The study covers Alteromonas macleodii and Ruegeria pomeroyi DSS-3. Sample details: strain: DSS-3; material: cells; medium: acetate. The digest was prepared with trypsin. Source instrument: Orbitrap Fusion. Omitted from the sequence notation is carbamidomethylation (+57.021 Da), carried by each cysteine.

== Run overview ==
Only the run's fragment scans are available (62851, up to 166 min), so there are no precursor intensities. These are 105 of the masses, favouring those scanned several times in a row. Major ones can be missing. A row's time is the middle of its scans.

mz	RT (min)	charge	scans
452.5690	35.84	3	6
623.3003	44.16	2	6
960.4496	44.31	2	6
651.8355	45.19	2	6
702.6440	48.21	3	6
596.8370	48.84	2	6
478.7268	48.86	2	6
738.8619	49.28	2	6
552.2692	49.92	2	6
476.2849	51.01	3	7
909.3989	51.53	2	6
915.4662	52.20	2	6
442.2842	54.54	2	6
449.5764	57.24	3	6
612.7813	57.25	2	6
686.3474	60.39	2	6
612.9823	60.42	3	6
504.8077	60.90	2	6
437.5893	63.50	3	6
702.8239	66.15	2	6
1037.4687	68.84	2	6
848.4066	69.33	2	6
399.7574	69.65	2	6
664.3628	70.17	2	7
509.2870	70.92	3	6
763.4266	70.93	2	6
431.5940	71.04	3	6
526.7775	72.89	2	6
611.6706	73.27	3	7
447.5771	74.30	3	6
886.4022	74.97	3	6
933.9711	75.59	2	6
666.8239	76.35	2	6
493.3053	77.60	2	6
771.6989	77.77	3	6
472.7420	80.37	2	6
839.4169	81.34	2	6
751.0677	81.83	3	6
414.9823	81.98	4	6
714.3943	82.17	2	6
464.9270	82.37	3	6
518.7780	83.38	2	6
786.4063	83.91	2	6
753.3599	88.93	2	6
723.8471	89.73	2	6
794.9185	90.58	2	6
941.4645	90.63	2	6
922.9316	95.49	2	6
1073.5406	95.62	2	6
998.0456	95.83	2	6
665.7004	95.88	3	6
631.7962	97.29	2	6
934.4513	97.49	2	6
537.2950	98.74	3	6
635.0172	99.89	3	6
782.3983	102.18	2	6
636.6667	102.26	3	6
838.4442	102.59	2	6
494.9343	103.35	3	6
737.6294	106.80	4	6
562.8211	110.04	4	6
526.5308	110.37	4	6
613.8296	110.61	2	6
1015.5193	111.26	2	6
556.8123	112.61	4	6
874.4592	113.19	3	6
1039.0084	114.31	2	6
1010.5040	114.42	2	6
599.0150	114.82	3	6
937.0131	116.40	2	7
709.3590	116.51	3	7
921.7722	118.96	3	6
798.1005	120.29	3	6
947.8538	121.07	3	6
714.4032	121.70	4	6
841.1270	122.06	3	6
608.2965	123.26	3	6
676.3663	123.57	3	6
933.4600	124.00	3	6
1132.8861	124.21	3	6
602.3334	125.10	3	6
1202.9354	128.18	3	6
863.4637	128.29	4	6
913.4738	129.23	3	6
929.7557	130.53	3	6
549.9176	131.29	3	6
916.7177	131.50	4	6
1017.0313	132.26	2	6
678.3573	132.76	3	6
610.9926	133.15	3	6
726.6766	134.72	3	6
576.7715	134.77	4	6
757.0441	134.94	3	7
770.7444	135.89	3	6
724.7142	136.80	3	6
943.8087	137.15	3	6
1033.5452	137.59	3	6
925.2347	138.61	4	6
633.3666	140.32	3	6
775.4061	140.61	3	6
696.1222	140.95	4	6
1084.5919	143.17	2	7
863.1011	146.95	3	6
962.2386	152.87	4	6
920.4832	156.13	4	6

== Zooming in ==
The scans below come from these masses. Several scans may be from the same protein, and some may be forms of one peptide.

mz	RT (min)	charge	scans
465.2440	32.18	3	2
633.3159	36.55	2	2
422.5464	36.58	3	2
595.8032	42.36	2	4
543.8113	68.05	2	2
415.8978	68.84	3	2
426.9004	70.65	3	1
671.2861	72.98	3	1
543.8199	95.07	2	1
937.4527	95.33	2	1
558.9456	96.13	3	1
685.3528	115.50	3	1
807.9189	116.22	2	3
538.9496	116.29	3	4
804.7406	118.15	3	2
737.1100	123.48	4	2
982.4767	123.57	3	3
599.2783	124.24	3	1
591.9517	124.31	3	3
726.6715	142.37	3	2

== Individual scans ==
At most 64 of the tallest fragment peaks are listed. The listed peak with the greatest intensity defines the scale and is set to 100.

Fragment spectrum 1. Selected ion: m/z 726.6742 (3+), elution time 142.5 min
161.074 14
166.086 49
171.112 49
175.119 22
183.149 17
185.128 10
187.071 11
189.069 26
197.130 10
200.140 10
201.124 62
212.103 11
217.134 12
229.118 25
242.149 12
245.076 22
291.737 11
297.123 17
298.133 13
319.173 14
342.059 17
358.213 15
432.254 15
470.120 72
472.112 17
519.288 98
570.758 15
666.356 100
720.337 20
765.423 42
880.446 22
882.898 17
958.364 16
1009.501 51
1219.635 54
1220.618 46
Match: no confident match

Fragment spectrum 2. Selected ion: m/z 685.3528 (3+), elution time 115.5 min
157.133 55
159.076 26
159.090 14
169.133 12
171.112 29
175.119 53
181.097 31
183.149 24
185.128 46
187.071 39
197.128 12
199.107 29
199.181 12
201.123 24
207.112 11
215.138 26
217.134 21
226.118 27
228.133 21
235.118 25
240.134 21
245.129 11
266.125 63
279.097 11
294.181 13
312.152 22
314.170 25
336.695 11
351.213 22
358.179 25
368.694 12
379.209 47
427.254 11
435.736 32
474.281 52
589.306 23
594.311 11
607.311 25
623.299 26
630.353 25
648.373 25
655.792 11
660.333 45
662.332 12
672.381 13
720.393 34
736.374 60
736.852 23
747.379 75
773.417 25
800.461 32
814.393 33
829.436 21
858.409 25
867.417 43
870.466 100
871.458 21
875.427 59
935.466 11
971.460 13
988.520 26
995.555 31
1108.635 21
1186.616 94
Match: unassigned
Part of the spectrum fits: AGHIPM(ox)LMPTLQSADLWR, charge 3, m/z 685.01; its peaks: y1 (175.119); b3 (266.125); b4 (379.209); y3 (474.281); y4 (589.306); b6 (623.299); y6 (747.379); b8 (867.417); y8 (988.520); y10 (1186.616)

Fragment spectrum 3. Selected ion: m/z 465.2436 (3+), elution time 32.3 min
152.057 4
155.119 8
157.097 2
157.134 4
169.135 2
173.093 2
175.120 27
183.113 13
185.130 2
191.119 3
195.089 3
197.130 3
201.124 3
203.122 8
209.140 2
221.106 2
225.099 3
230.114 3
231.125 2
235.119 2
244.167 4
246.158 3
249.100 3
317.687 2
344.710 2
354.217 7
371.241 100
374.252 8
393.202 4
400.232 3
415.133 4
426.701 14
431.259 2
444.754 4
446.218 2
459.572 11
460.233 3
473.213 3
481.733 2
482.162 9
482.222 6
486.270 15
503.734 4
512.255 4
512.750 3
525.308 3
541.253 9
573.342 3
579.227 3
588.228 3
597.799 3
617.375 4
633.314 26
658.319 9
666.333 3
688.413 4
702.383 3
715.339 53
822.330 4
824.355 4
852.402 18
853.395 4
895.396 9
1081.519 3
Match: KALTQHGGDDPVR
How sure: high
Source protein: Phosphate regulon transcriptional regulatory protein PhoB (phoB, Q5LS17)
Identified fragments: internal AL-CO (157.134); internal PV-CO (169.135); y1 (175.120); b2-NH3 (183.113); internal AL (185.130); internal HG (195.089); internal PV (197.130); internal TQ (230.114); y3-NH3 (354.217); y3 (371.241); y8^2 (426.701); b9-NH3^2 (446.218); parent-NH3^3 (459.572); y9-H2O^2 (481.733); y9-NH3^2 (482.222); y4 (486.270); b10-NH3^2 (503.734); b10^2 (512.255); b5-NH3 (525.308); y10^2 (541.253); y11^2 (597.799); y12^2 (633.314); y6 (658.319); y7 (715.339); y8 (852.402); y10 (1081.519)

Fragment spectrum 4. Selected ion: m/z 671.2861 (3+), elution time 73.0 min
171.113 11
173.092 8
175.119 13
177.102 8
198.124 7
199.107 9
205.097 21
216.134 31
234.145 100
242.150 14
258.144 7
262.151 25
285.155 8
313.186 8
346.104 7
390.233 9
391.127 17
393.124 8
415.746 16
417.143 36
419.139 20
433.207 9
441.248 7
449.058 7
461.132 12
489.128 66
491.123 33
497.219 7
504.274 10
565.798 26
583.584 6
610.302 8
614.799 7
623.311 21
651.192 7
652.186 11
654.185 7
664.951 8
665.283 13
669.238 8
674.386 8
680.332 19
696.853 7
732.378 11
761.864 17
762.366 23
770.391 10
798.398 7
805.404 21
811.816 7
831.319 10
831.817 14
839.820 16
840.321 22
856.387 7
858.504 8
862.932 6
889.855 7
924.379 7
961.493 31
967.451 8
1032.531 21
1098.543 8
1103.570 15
Match: unidentified

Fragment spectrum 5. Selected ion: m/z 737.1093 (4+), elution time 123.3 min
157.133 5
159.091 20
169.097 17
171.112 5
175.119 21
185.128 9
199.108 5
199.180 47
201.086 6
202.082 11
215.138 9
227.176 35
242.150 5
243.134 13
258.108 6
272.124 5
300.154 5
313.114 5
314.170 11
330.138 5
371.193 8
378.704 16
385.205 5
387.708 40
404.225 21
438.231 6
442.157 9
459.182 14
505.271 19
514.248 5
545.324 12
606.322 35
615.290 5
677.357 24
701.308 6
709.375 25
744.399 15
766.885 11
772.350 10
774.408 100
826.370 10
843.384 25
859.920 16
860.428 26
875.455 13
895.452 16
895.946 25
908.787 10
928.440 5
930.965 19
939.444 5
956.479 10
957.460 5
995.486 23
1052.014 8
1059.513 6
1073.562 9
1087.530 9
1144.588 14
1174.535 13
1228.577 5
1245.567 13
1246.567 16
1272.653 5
Match: SNQELEAAIEAAWDARDSITPATTGATR
How sure: high
Source protein: 2,3,4,5-tetrahydropyridine-2,6-dicarboxylate N-succinyltransferase (dapD, Q5LN75)
Identified fragments: internal AI-CO (157.133); W immonium (159.091); internal PA (169.097); internal TP-CO (171.112); y1 (175.119); internal AI (185.128); internal TP (199.108); internal EA (201.086); b2 (202.082); internal IT (215.138); internal EL (243.134); internal QE (258.108); internal EAA (272.124); b3-NH3 (313.114); internal LEA (314.170); b3 (330.138); internal QEL (371.193); y8-H2O^2 (378.704); internal LEAA (385.205); y8^2 (387.708); y4 (404.225); y9^2 (438.231); b4-NH3 (442.157); b4 (459.182); y5 (505.271); y6 (606.322); y7 (677.357); b6 (701.308); y14^2 (709.375); y15^2 (766.885); b7 (772.350); y8 (774.408); b8-NH3 (826.370); b8 (843.384); y16^2 (859.920); y16^2+i (860.428); y9 (875.455); y17^2 (895.452); y17^2+i (895.946); y18^2 (930.965); b9-NH3 (939.444); b9 (956.479); y19^2 (995.486); y20^2 (1052.014); y21^2 (1087.530)

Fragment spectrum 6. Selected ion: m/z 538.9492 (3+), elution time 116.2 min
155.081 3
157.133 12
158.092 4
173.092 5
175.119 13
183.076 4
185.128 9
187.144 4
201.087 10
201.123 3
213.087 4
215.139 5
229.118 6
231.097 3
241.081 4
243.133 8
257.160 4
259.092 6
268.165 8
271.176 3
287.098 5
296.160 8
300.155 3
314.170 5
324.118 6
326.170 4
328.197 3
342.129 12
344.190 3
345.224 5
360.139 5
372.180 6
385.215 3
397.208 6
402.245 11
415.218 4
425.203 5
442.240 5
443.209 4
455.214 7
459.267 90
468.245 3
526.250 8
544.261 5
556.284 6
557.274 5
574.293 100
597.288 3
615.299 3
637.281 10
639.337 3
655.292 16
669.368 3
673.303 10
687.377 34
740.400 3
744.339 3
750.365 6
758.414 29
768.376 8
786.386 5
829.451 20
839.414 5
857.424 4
Match: EAIEETLAALDGGGLR
How sure: fairly high
Source protein: 2,3,4,5-tetrahydropyridine-2,6-dicarboxylate N-succinyltransferase (dapD, Q5LN75)
Identified fragments: internal AI-CO (157.133); y1-NH3 (158.092); a2 (173.092); y1 (175.119); b2-H2O (183.076); internal AI (185.128); internal TL-CO (187.144); b2 (201.087); internal LD-CO (201.123); internal ET-H2O (213.087); internal TL (215.139); internal LD (229.118); internal ET (231.097); internal EE-H2O (241.081); internal IE (243.133); internal EE (259.092); y2-NH3 (271.176); internal DGGG (287.098); b3-H2O (296.160); internal ALD (300.155); b3 (314.170); y3-NH3 (328.197); internal EET-H2O (342.129); y7^2 (344.190); y3 (345.224); internal EET (360.139); y4-NH3 (385.215); y4 (402.245); a4 (415.218); b4-H2O (425.203); y5-NH3 (442.240); b4 (443.209); y5 (459.267); y6-H2O (556.284); y6 (574.293); b6-H2O (655.292); y7-H2O (669.368); b6 (673.303); y7 (687.377); y8-H2O (740.400); y8 (758.414); b7-H2O (768.376); b7 (786.386); y9 (829.451); b8-H2O (839.414); b8 (857.424)

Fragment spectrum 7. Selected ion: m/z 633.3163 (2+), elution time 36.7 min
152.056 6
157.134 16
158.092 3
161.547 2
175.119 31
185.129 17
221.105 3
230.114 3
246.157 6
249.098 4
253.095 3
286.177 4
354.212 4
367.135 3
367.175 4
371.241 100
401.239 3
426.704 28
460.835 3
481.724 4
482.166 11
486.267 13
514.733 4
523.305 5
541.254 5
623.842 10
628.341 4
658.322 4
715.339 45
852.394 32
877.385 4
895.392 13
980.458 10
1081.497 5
Relative to scan 3, this peptide measures about 128.09 Da lighter. Recurring here: scan 3's y3, y4, y6, y7, y8, y8^2, y10 and y10^2.
Match: ALTQHGGDDPVR
How sure: high
Source protein: Phosphate regulon transcriptional regulatory protein PhoB (phoB, Q5LS17)
Identified fragments: a2 (157.134); y1-NH3 (158.092); y1 (175.119); b2 (185.129); internal TQ (230.114); b3 (286.177); y3-NH3 (354.212); internal HGGD (367.135); internal TQH (367.175); y3 (371.241); y8^2 (426.704); y9-H2O^2 (481.724); y4 (486.267); y10^2 (541.254); y6 (658.322); y7 (715.339); y8 (852.394); b9-H2O (877.385); b9 (895.392); y9 (980.458); y10 (1081.497)

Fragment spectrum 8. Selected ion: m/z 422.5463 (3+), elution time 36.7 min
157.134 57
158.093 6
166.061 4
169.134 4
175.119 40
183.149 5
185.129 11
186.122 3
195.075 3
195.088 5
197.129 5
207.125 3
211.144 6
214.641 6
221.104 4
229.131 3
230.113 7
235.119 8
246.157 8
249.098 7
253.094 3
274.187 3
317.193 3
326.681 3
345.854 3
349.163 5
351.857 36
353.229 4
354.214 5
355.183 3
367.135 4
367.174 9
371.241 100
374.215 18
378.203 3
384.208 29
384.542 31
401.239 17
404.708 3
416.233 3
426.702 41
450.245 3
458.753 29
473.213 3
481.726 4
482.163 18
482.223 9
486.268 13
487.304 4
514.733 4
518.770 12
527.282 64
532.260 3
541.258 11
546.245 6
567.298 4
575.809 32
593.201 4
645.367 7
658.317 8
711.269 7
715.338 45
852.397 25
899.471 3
The same neutral mass as scan 7, in a different charge state and at about the same time. Shared peaks include scan 7's y1, y3, y4, y6, y7, y8, y8^2 and y10^2.
Match: ALTQHGGDDPVR
How sure: high
Source protein: Phosphate regulon transcriptional regulatory protein PhoB (phoB, Q5LS17)
Identified fragments: a2 (157.134); y1-NH3 (158.093); internal PV-CO (169.134); y1 (175.119); b2 (185.129); y3^2 (186.122); internal HG (195.088); internal PV (197.129); internal TQ (230.113); y2 (274.187); internal TQH-H2O (349.163); y3-H2O (353.229); y3-NH3 (354.214); internal HGGD (367.135); internal TQH (367.174); y3 (371.241); y8^2 (426.702); y9-H2O^2 (481.726); y9-NH3^2 (482.223); y4 (486.268); y10^2 (541.258); y6 (658.317); y7 (715.338); y8 (852.397)

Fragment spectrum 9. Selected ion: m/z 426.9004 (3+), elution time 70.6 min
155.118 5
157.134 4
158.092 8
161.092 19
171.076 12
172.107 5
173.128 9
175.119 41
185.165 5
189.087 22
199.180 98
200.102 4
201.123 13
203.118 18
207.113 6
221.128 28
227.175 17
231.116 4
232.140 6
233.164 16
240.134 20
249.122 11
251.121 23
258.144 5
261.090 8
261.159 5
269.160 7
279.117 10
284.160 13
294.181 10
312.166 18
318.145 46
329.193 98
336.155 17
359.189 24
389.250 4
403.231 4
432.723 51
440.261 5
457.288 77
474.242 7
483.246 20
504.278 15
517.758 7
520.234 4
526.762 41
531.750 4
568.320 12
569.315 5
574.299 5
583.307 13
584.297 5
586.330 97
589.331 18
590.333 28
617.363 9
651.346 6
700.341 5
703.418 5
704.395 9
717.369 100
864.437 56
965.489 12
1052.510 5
Match: LLSTFMEKPGR
How sure: high
Source protein: Phosphate regulon transcriptional regulatory protein PhoB (phoB, Q5LS17)
Identified fragments: y1-NH3 (158.092); internal ST-CO (161.092); internal ST-H2O (171.076); internal LS-CO (173.128); y1 (175.119); internal ST (189.087); a2 (199.180); internal LS (201.123); internal TF-CO (221.128); b2 (227.175); y2 (232.140); internal EK-H2O (240.134); internal TF (249.122); internal FM-CO (251.121); internal EK (258.144); internal ME (261.090); internal FM (279.117); y3-NH3 (312.166); internal STF-H2O (318.145); y3 (329.193); internal STF (336.155); y6^2 (359.189); y7^2 (432.723); y4-NH3 (440.261); y4 (457.288); y8-H2O^2 (474.242); y8^2 (483.246); y9-H2O^2 (517.758); y9^2 (526.762); y5-H2O (568.320); y10-H2O^2 (574.299); y10^2 (583.307); y5 (586.330); y6-NH3 (700.341); y6 (717.369); y7 (864.437); y8 (965.489); y9 (1052.510)

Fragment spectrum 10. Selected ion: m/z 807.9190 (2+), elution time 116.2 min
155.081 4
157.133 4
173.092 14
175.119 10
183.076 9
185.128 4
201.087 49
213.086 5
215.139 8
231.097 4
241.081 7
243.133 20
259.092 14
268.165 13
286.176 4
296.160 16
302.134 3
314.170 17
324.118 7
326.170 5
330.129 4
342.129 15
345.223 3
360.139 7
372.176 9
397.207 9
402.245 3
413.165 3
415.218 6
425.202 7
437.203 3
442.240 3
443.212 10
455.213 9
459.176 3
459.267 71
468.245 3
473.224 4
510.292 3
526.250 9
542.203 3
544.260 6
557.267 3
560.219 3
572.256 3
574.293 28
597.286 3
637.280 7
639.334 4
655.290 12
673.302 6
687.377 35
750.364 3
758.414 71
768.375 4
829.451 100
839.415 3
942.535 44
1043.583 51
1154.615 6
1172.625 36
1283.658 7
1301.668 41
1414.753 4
Same neutral mass as scan 6, in a different charge state and at about the same time. Shared peaks include that scan's y1, y3, y4, y5, y6, y7, y8 and y9.
Match: EAIEETLAALDGGGLR
How sure: high
Source protein: 2,3,4,5-tetrahydropyridine-2,6-dicarboxylate N-succinyltransferase (dapD, Q5LN75)
Identified fragments: internal AI-CO (157.133); a2 (173.092); y1 (175.119); b2-H2O (183.076); internal AI (185.128); b2 (201.087); internal ET-H2O (213.086); internal TL (215.139); internal ET (231.097); internal EE-H2O (241.081); internal IE (243.133); internal EE (259.092); a3 (286.176); b3-H2O (296.160); b3 (314.170); internal EET-H2O (342.129); y3 (345.223); internal EET (360.139); internal IEE (372.176); y4 (402.245); a4 (415.218); b4-H2O (425.202); y5-NH3 (442.240); b4 (443.212); y5 (459.267); internal IEET (473.224); a5 (544.260); y6-NH3 (557.267); b5 (572.256); y6 (574.293); b6-H2O (655.290); b6 (673.302); y7 (687.377); y8 (758.414); b7-H2O (768.375); y9 (829.451); b8-H2O (839.415); y10 (942.535); y11 (1043.583); y12-H2O (1154.615); y12 (1172.625); y13-H2O (1283.658); y13 (1301.668); y14 (1414.753)

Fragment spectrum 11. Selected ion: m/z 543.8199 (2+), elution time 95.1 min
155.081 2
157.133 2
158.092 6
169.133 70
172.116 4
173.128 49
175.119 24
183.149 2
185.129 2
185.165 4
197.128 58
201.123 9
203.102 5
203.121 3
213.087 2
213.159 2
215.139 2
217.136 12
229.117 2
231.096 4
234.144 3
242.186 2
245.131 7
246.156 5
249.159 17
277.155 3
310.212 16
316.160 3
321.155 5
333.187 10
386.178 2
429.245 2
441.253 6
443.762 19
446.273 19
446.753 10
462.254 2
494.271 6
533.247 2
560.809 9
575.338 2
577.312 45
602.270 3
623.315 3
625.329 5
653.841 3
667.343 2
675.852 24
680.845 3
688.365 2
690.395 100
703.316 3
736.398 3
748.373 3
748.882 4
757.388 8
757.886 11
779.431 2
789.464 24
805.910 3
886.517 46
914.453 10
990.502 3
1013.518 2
Match: SIPVIMLSAR
How sure: high
Source protein: Phosphate regulon transcriptional regulatory protein PhoB (phoB, Q5LS17)
Identified fragments: y1-NH3 (158.092); internal PV-CO (169.133); a2 (173.128); y1 (175.119); internal VI-CO (185.165); internal PV (197.128); b2 (201.123); internal VI (213.159); internal IM-CO (217.136); internal IM (245.131); y2 (246.156); internal IPV (310.212); y3-NH3 (316.160); y3 (333.187); y4-NH3 (429.245); internal PVIM (441.253); y8^2 (443.762); y4 (446.273); y5 (577.312); y6 (690.395); y7 (789.464); y8 (886.517)

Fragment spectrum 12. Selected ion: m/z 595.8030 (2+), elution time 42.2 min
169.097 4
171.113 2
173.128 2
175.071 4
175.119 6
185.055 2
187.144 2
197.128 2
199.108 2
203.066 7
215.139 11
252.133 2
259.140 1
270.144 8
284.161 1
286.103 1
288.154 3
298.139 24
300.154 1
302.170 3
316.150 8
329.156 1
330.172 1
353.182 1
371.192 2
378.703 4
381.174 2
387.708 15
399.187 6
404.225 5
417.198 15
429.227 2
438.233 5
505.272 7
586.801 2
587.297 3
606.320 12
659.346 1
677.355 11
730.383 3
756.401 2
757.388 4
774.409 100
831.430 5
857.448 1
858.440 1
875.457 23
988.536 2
Relative to scan 5, the neutral mass is about 1754.82 Da lighter. Shared peaks include that scan's y4, y5, y6, y7, y8, y8^2, y9 and y9^2.
Match: DSITPATTGATR
How sure: high
Source protein: 2,3,4,5-tetrahydropyridine-2,6-dicarboxylate N-succinyltransferase (dapD, Q5LN75)
Identified fragments: internal PA (169.097); internal TP-CO (171.113); a2 (175.071); y1 (175.119); b2-H2O (185.055); internal IT-CO (187.144); internal IT-H2O (197.128); internal TP (199.108); b2 (203.066); internal IT (215.139); internal TPA-H2O (252.133); y2-NH3 (259.140); internal TPA (270.144); internal SIT-H2O (284.161); a3 (288.154); b3-H2O (298.139); internal SIT (302.170); b3 (316.150); internal TPAT (371.192); y8-H2O^2 (378.703); y8^2 (387.708); b4-H2O (399.187); y4 (404.225); b4 (417.198); y9-H2O^2 (429.227); y9^2 (438.233); y5 (505.272); parent-H2O^2 (586.801); y6 (606.320); y7-H2O (659.346); y7 (677.355); y8-H2O (756.401); y8-NH3 (757.388); y8 (774.409); y9-H2O (857.448); y9 (875.457); y10 (988.536)

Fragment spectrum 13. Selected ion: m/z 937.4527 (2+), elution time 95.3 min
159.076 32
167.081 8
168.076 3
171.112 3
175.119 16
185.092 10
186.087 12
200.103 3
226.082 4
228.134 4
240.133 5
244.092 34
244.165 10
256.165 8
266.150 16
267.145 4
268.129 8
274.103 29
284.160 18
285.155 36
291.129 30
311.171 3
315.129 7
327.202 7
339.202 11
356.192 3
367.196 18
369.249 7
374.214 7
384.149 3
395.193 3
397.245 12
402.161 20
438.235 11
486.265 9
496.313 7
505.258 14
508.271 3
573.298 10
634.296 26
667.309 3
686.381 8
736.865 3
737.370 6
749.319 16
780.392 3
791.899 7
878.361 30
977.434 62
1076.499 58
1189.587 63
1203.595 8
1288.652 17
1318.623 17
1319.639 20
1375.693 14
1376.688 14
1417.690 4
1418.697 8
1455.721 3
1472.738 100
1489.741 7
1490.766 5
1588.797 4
Match: SADQPSVLVVEDEMAQR
How sure: high
Source protein: Phosphate regulon transcriptional regulatory protein PhoB (phoB, Q5LS17)
Identified fragments: b2 (159.076); internal PS-H2O (167.081); y1 (175.119); internal PS (185.092); internal AQ (200.103); internal DQ (244.092); internal PSV-H2O (266.150); b3 (274.103); internal PSV (284.160); internal ADQ (315.129); y3 (374.214); b4-H2O (384.149); internal PSVL (397.245); b4 (402.161); internal PSVLV (496.313); y4 (505.258); y5 (634.296); b7-H2O (667.309); y6 (749.319); b8-H2O (780.392); y14-H2O^2 (791.899); y7 (878.361); y8 (977.434); y9 (1076.499); y10 (1189.587); y11 (1288.652); y12 (1375.693); y12+i (1376.688); y13-NH3 (1455.721); y13 (1472.738)
Looks chimeric with: QGVVAVNGTMLDLSGNAPK, charge 2, m/z 935.98; its peaks: b2 (186.087); y2 (244.165); b3 (285.155); y5 (486.265); y6 (573.298); y7 (686.381); y12 (1203.595)

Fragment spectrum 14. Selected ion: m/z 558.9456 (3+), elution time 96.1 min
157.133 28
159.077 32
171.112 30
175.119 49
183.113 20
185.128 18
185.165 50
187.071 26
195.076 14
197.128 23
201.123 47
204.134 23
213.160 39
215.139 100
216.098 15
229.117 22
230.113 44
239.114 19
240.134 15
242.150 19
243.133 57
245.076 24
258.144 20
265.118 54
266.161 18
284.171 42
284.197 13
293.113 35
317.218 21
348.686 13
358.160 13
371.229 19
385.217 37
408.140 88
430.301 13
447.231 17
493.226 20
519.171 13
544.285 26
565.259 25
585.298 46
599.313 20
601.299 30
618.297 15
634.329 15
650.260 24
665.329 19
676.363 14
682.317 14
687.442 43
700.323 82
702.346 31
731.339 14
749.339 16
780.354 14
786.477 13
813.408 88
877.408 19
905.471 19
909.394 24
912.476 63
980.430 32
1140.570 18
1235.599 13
Match: LEYEDIVLDAETHK
How sure: high
Source protein: Phosphate regulon transcriptional regulatory protein PhoB (phoB, Q5LS17)
Identified fragments: a2 (215.139); b2 (243.133); y2-H2O (266.161); y2 (284.171); internal EDI (358.160); y3 (385.217); internal YED (408.140); y5 (585.298); b5 (650.260); y6-H2O (682.317); y6 (700.323); y7 (813.408); y8 (912.476)
Looks chimeric with: TQLVAALAEDMGSDKK, charge 3, m/z 559.62; its peaks: b2 (230.113); y6 (665.329); y7 (780.354); y8 (909.394); y9 (980.430)

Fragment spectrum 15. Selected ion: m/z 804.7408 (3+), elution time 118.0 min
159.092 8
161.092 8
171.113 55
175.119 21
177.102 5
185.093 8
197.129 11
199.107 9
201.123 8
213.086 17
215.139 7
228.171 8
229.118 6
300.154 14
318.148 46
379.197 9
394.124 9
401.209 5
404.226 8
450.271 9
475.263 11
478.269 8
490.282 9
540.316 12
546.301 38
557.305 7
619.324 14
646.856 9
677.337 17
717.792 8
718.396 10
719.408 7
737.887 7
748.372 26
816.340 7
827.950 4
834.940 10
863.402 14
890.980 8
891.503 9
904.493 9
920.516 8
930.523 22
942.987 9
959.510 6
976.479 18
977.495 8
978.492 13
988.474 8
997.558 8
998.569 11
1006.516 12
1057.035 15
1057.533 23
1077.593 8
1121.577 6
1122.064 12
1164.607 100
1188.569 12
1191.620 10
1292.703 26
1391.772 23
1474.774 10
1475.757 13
Match: GLETGADDYVVKPYSVVELMAR
How sure: high
Source protein: Phosphate regulon transcriptional regulatory protein PhoB (phoB, Q5LS17)
Identified fragments: b2 (171.113); y1 (175.119); b3 (300.154); internal DDY (394.124); b4 (401.209); y4 (490.282); y5 (619.324); y11^2 (646.856); y6 (718.396); y8 (904.493); y18^2 (1006.516); y19^2 (1057.035); y19^2+i (1057.533); y10 (1164.607); y11 (1292.703); y12 (1391.772)

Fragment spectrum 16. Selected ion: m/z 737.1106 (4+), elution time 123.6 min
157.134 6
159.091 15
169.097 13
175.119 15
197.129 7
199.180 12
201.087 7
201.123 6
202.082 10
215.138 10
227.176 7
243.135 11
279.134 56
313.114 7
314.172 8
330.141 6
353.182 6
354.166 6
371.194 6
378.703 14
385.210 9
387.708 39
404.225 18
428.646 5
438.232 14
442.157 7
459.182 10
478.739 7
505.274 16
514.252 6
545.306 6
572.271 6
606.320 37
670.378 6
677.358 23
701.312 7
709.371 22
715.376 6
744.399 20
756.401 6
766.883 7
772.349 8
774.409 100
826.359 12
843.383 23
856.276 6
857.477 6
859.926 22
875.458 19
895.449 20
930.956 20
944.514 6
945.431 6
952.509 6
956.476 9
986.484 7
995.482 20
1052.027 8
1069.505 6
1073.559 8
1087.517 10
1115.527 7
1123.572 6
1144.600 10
The same precursor as scan 5 and at about the same time. The peaks in common include scan 5's y9^2, y14^2, y15^2, y16^2, y17^2, y18^2, y19^2 and y20^2.
Match: SNQELEAAIEAAWDARDSITPATTGATR
How sure: high
Source protein: 2,3,4,5-tetrahydropyridine-2,6-dicarboxylate N-succinyltransferase (dapD, Q5LN75)
Identified fragments: W immonium (159.091); internal PA (169.097); y1 (175.119); internal IT-H2O (197.129); internal EA (201.087); internal SI (201.123); b2 (202.082); internal IT (215.138); internal EL (243.135); b3-NH3 (313.114); internal LEA (314.172); b3 (330.141); internal QEL-H2O (353.182); internal QEL (371.194); y8-H2O^2 (378.703); internal LEAA (385.210); y8^2 (387.708); y4 (404.225); y9^2 (438.232); b4-NH3 (442.157); b4 (459.182); y5 (505.274); b5 (572.271); y6 (606.320); y7 (677.358); b6 (701.312); y14^2 (709.371); y8-H2O (756.401); y15^2 (766.883); b7 (772.349); y8 (774.409); b8-NH3 (826.359); b8 (843.383); y16^2 (859.926); y9 (875.458); y17^2 (895.449); y18^2 (930.956); b9 (956.476); y19-H2O^2 (986.484); y19^2 (995.482); y20^2 (1052.027)

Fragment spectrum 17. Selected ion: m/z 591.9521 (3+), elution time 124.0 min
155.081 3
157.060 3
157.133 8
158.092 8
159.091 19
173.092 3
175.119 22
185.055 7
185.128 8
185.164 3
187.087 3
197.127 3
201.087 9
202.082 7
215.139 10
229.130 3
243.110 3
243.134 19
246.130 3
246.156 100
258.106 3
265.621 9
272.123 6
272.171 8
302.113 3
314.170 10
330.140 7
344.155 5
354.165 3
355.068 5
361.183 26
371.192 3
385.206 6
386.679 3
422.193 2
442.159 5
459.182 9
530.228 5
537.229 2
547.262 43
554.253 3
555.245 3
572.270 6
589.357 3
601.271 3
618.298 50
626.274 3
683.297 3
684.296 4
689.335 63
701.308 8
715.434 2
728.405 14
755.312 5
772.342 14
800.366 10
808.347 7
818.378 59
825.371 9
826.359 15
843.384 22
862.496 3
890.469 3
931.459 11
Relative to scan 5, the neutral mass is about 1171.57 Da lighter. The peaks in common include scan 5's b2, b3, b4, b6, b7, b8 and y1.
Match: SNQELEAAIEAAWDAR
How sure: high
Source protein: 2,3,4,5-tetrahydropyridine-2,6-dicarboxylate N-succinyltransferase (dapD, Q5LN75)
Identified fragments: internal AI-CO (157.133); y1-NH3 (158.092); W immonium (159.091); internal EA-CO (173.092); y1 (175.119); b2-NH3 (185.055); internal AI (185.128); internal EA (201.087); b2 (202.082); internal EL-CO (215.139); y2-NH3 (229.130); internal NQ (243.110); internal EL (243.134); y2 (246.156); internal QE (258.106); y4-NH3^2 (265.621); internal EAA (272.123); internal WD (302.113); internal LEA (314.170); b3 (330.140); y3-NH3 (344.155); y3 (361.183); internal QEL (371.192); internal LEAA (385.206); b4-NH3 (442.159); b4 (459.182); y4 (547.262); b5-H2O (554.253); b5-NH3 (555.245); b5 (572.270); y5-NH3 (601.271); y5 (618.298); b6-H2O (683.297); y6 (689.335); b6 (701.308); b7-NH3 (755.312); b7 (772.342); y7-H2O (800.366); y7 (818.378); b8-H2O (825.371); b8-NH3 (826.359); b8 (843.384); y8 (931.459)

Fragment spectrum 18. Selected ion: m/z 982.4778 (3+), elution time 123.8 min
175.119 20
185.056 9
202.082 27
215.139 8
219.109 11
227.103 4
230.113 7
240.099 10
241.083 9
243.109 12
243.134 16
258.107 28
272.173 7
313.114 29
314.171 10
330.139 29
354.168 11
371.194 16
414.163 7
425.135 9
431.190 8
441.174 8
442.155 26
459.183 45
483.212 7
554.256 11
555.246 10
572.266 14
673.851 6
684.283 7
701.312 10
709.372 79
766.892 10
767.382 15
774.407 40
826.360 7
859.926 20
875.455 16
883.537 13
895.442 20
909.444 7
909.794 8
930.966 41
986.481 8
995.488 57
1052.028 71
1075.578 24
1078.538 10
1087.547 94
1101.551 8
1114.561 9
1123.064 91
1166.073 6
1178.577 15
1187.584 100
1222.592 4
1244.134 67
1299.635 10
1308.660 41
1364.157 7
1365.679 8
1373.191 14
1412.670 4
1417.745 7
The same neutral mass as scan 16, at another charge and at about the same time. The peaks in common include scan 16's y9, y14^2, y15^2, y16^2, y17^2, y18^2, y19^2 and y20^2.
Match: SNQELEAAIEAAWDARDSITPATTGATR
How sure: high
Source protein: 2,3,4,5-tetrahydropyridine-2,6-dicarboxylate N-succinyltransferase (dapD, Q5LN75)
Identified fragments: y1 (175.119); b2-NH3 (185.056); b2 (202.082); internal IT (215.139); internal TGA (230.113); internal QE-H2O (240.099); internal NQ (243.109); internal EL (243.134); internal QE (258.107); b3-NH3 (313.114); internal LEA (314.171); b3 (330.139); internal QEL (371.194); a4 (431.190); b4-H2O (441.174); b4-NH3 (442.155); b4 (459.183); b5-H2O (554.256); b5-NH3 (555.246); b5 (572.266); y13^2 (673.851); b6-NH3 (684.283); b6 (701.312); y14^2 (709.372); y15^2 (766.892); y8 (774.407); b8-NH3 (826.360); y16^2 (859.926); y9 (875.455); y17^2 (895.442); y18^2 (930.966); y19-H2O^2 (986.481); y19^2 (995.488); y20^2 (1052.028); y11 (1075.578); y21-H2O^2 (1078.538); y21^2 (1087.547); y22-NH3^2 (1114.561); y22^2 (1123.064); y23-H2O^2 (1178.577); y23^2 (1187.584); y24^2 (1244.134); y25-H2O^2 (1299.635); y25^2 (1308.660); y26-NH3^2 (1364.157); y14 (1417.745)

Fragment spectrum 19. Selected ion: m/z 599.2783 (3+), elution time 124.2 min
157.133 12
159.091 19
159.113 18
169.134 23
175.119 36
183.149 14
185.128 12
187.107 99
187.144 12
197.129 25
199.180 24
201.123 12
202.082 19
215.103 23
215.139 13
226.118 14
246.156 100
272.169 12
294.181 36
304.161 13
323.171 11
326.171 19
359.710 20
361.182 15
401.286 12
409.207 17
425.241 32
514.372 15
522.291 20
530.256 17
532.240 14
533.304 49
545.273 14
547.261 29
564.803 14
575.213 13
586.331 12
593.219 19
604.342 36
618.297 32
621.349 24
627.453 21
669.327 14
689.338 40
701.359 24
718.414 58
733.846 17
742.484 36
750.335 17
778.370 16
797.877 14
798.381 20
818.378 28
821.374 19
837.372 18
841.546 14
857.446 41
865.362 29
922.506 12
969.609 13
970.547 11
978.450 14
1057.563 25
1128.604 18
Compared with scan 17, the neutral mass is about 21.98 Da heavier. Recurring here: scan 17's b2, y1, y2, y3, y4, y5, y6 and y7. Shifted by that mass: scan 17's b8 to 865.362.
Match: SNQELEAAIEAAWDAR plus a sodium ion in place of a proton (+21.982 Da), site not determined
How sure: fairly high
Source protein: 2,3,4,5-tetrahydropyridine-2,6-dicarboxylate N-succinyltransferase (dapD, Q5LN75)
Identified fragments: W immonium (159.091); y1 (175.119); b2 (202.082); y2 (246.156); y3 (361.182); y4 (547.261); y5 (618.297); y12^2 (669.327); y6 (689.338); y13^2 (733.846); y14^2 (797.877); y14^2+i (798.381); y7 (818.378); a8 (837.372); b8 (865.362); b9 (978.450)

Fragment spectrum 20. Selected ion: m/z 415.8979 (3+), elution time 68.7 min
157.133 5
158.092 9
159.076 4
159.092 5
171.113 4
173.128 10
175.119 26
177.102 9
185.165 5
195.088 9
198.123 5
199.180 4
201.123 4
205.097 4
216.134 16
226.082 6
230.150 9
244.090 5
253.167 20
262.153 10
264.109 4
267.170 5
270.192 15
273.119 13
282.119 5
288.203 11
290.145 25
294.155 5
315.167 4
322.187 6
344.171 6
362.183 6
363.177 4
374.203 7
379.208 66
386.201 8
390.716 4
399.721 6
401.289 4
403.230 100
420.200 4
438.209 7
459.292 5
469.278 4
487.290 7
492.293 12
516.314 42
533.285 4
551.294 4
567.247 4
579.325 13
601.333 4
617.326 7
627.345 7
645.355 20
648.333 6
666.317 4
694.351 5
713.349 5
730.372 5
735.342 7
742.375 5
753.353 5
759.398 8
Match: SKTGINELLRD
How sure: high
Source protein: 2,3,4,5-tetrahydropyridine-2,6-dicarboxylate N-succinyltransferase (dapD, Q5LN75)
Identified fragments: internal TG (159.076); internal GI (171.113); b2-H2O (198.123); b2 (216.134); internal NE-H2O (226.082); internal KT (230.150); internal NE (244.090); internal LR (270.192); y2-NH3 (273.119); y2 (290.145); b4 (374.203); y3-NH3 (386.201); y3 (403.230); a5 (459.292); b5-H2O (469.278); b5 (487.290); y4 (516.314); b6 (601.333); y5-H2O (627.345); y5 (645.355); b7-NH3 (713.349); b7 (730.372); y6-NH3 (742.375); y6 (759.398)
Looks chimeric with: VGHGSIDSLGFR, charge 3, m/z 415.55; its peaks: y1 (175.119); b3 (294.155); y2 (322.187); y3 (379.208); b5 (438.209); y4 (492.293); b6 (551.294); y5 (579.325); b7 (666.317); y6 (694.351); b8 (753.353)

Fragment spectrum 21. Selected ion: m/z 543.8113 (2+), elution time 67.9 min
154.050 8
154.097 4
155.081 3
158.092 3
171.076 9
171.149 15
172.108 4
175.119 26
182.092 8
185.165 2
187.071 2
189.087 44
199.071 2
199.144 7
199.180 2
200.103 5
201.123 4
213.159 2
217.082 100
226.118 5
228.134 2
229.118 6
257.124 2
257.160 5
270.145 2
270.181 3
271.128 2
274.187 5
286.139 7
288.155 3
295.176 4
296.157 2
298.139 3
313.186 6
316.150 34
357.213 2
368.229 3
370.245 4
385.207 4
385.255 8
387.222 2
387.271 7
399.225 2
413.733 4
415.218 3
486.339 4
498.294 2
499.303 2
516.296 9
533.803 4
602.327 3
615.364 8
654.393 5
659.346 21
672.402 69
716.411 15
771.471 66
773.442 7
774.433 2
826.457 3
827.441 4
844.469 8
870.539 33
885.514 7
Match: SEVVEGVIVR
How sure: high
Source protein: 2,3,4,5-tetrahydropyridine-2,6-dicarboxylate N-succinyltransferase (dapD, Q5LN75)
Identified fragments: y1-NH3 (158.092); internal VV-CO (171.149); y1 (175.119); internal VI-CO (185.165); internal EG (187.071); a2 (189.087); b2-H2O (199.071); internal VV (199.144); internal EV-CO (201.123); internal VI (213.159); b2 (217.082); internal EV (229.118); y2-NH3 (257.160); internal GVI (270.181); y2 (274.187); internal VEG (286.139); a3 (288.155); b3-H2O (298.139); b3 (316.150); y3-NH3 (370.245); internal VVEG (385.207); a4 (387.222); y3 (387.271); internal EGVI (399.225); b4 (415.218); y4 (486.339); y6-H2O (654.393); y6 (672.402); y7 (771.471); y8 (870.539)
Looks chimeric with: QALIGAQLDR, charge 2, m/z 542.81; its peaks: b2 (200.103); b3 (313.186); y5 (602.327); y6 (659.346); y8 (885.514)

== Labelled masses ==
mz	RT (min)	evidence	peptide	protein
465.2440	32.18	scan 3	KALTQHGGDDPVR	phoB
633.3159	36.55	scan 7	ALTQHGGDDPVR	phoB
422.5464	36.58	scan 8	ALTQHGGDDPVR	phoB
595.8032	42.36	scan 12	DSITPATTGATR	dapD
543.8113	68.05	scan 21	SEVVEGVIVR	dapD
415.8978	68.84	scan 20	SKTGINELLRD	dapD
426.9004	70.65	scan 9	LLSTFMEKPGR	phoB
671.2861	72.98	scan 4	unlabelled	-
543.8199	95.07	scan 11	SIPVIMLSAR	phoB
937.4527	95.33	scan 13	SADQPSVLVVEDEMAQR	phoB
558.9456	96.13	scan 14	LEYEDIVLDAETHK	phoB
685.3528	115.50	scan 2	unlabelled	-
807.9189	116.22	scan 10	EAIEETLAALDGGGLR	dapD
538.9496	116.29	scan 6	EAIEETLAALDGGGLR	dapD
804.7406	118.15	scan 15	GLETGADDYVVKPYSVVELMAR	phoB
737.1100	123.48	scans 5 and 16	SNQELEAAIEAAWDARDSITPATTGATR	dapD
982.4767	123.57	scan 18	SNQELEAAIEAAWDARDSITPATTGATR	dapD
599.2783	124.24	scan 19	SNQELEAAIEAAWDAR with a sodium ion in place of a proton (+21.982 Da); the site is not settled	dapD
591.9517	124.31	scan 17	SNQELEAAIEAAWDAR	dapD
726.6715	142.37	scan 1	unlabelled	-

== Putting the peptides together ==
- Scans 3, 7, 8, 9, 11, 13, 14 and 15: 7 peptides of Phosphate regulon transcriptional regulatory protein PhoB (phoB, Q5LS17). These scans cover residues 2-18, 79-88, 97-118, 135-148, 165-175 and 207-219 of its 229 residues.
- Scans 5, 6, 10, 12, 16, 17, 18, 19, 20 and 21: 6 peptides of 2,3,4,5-tetrahydropyridine-2,6-dicarboxylate N-succinyltransferase (dapD, Q5LN75). These scans cover residues 2-45, 192-201 and 265-275 of its 275 residues.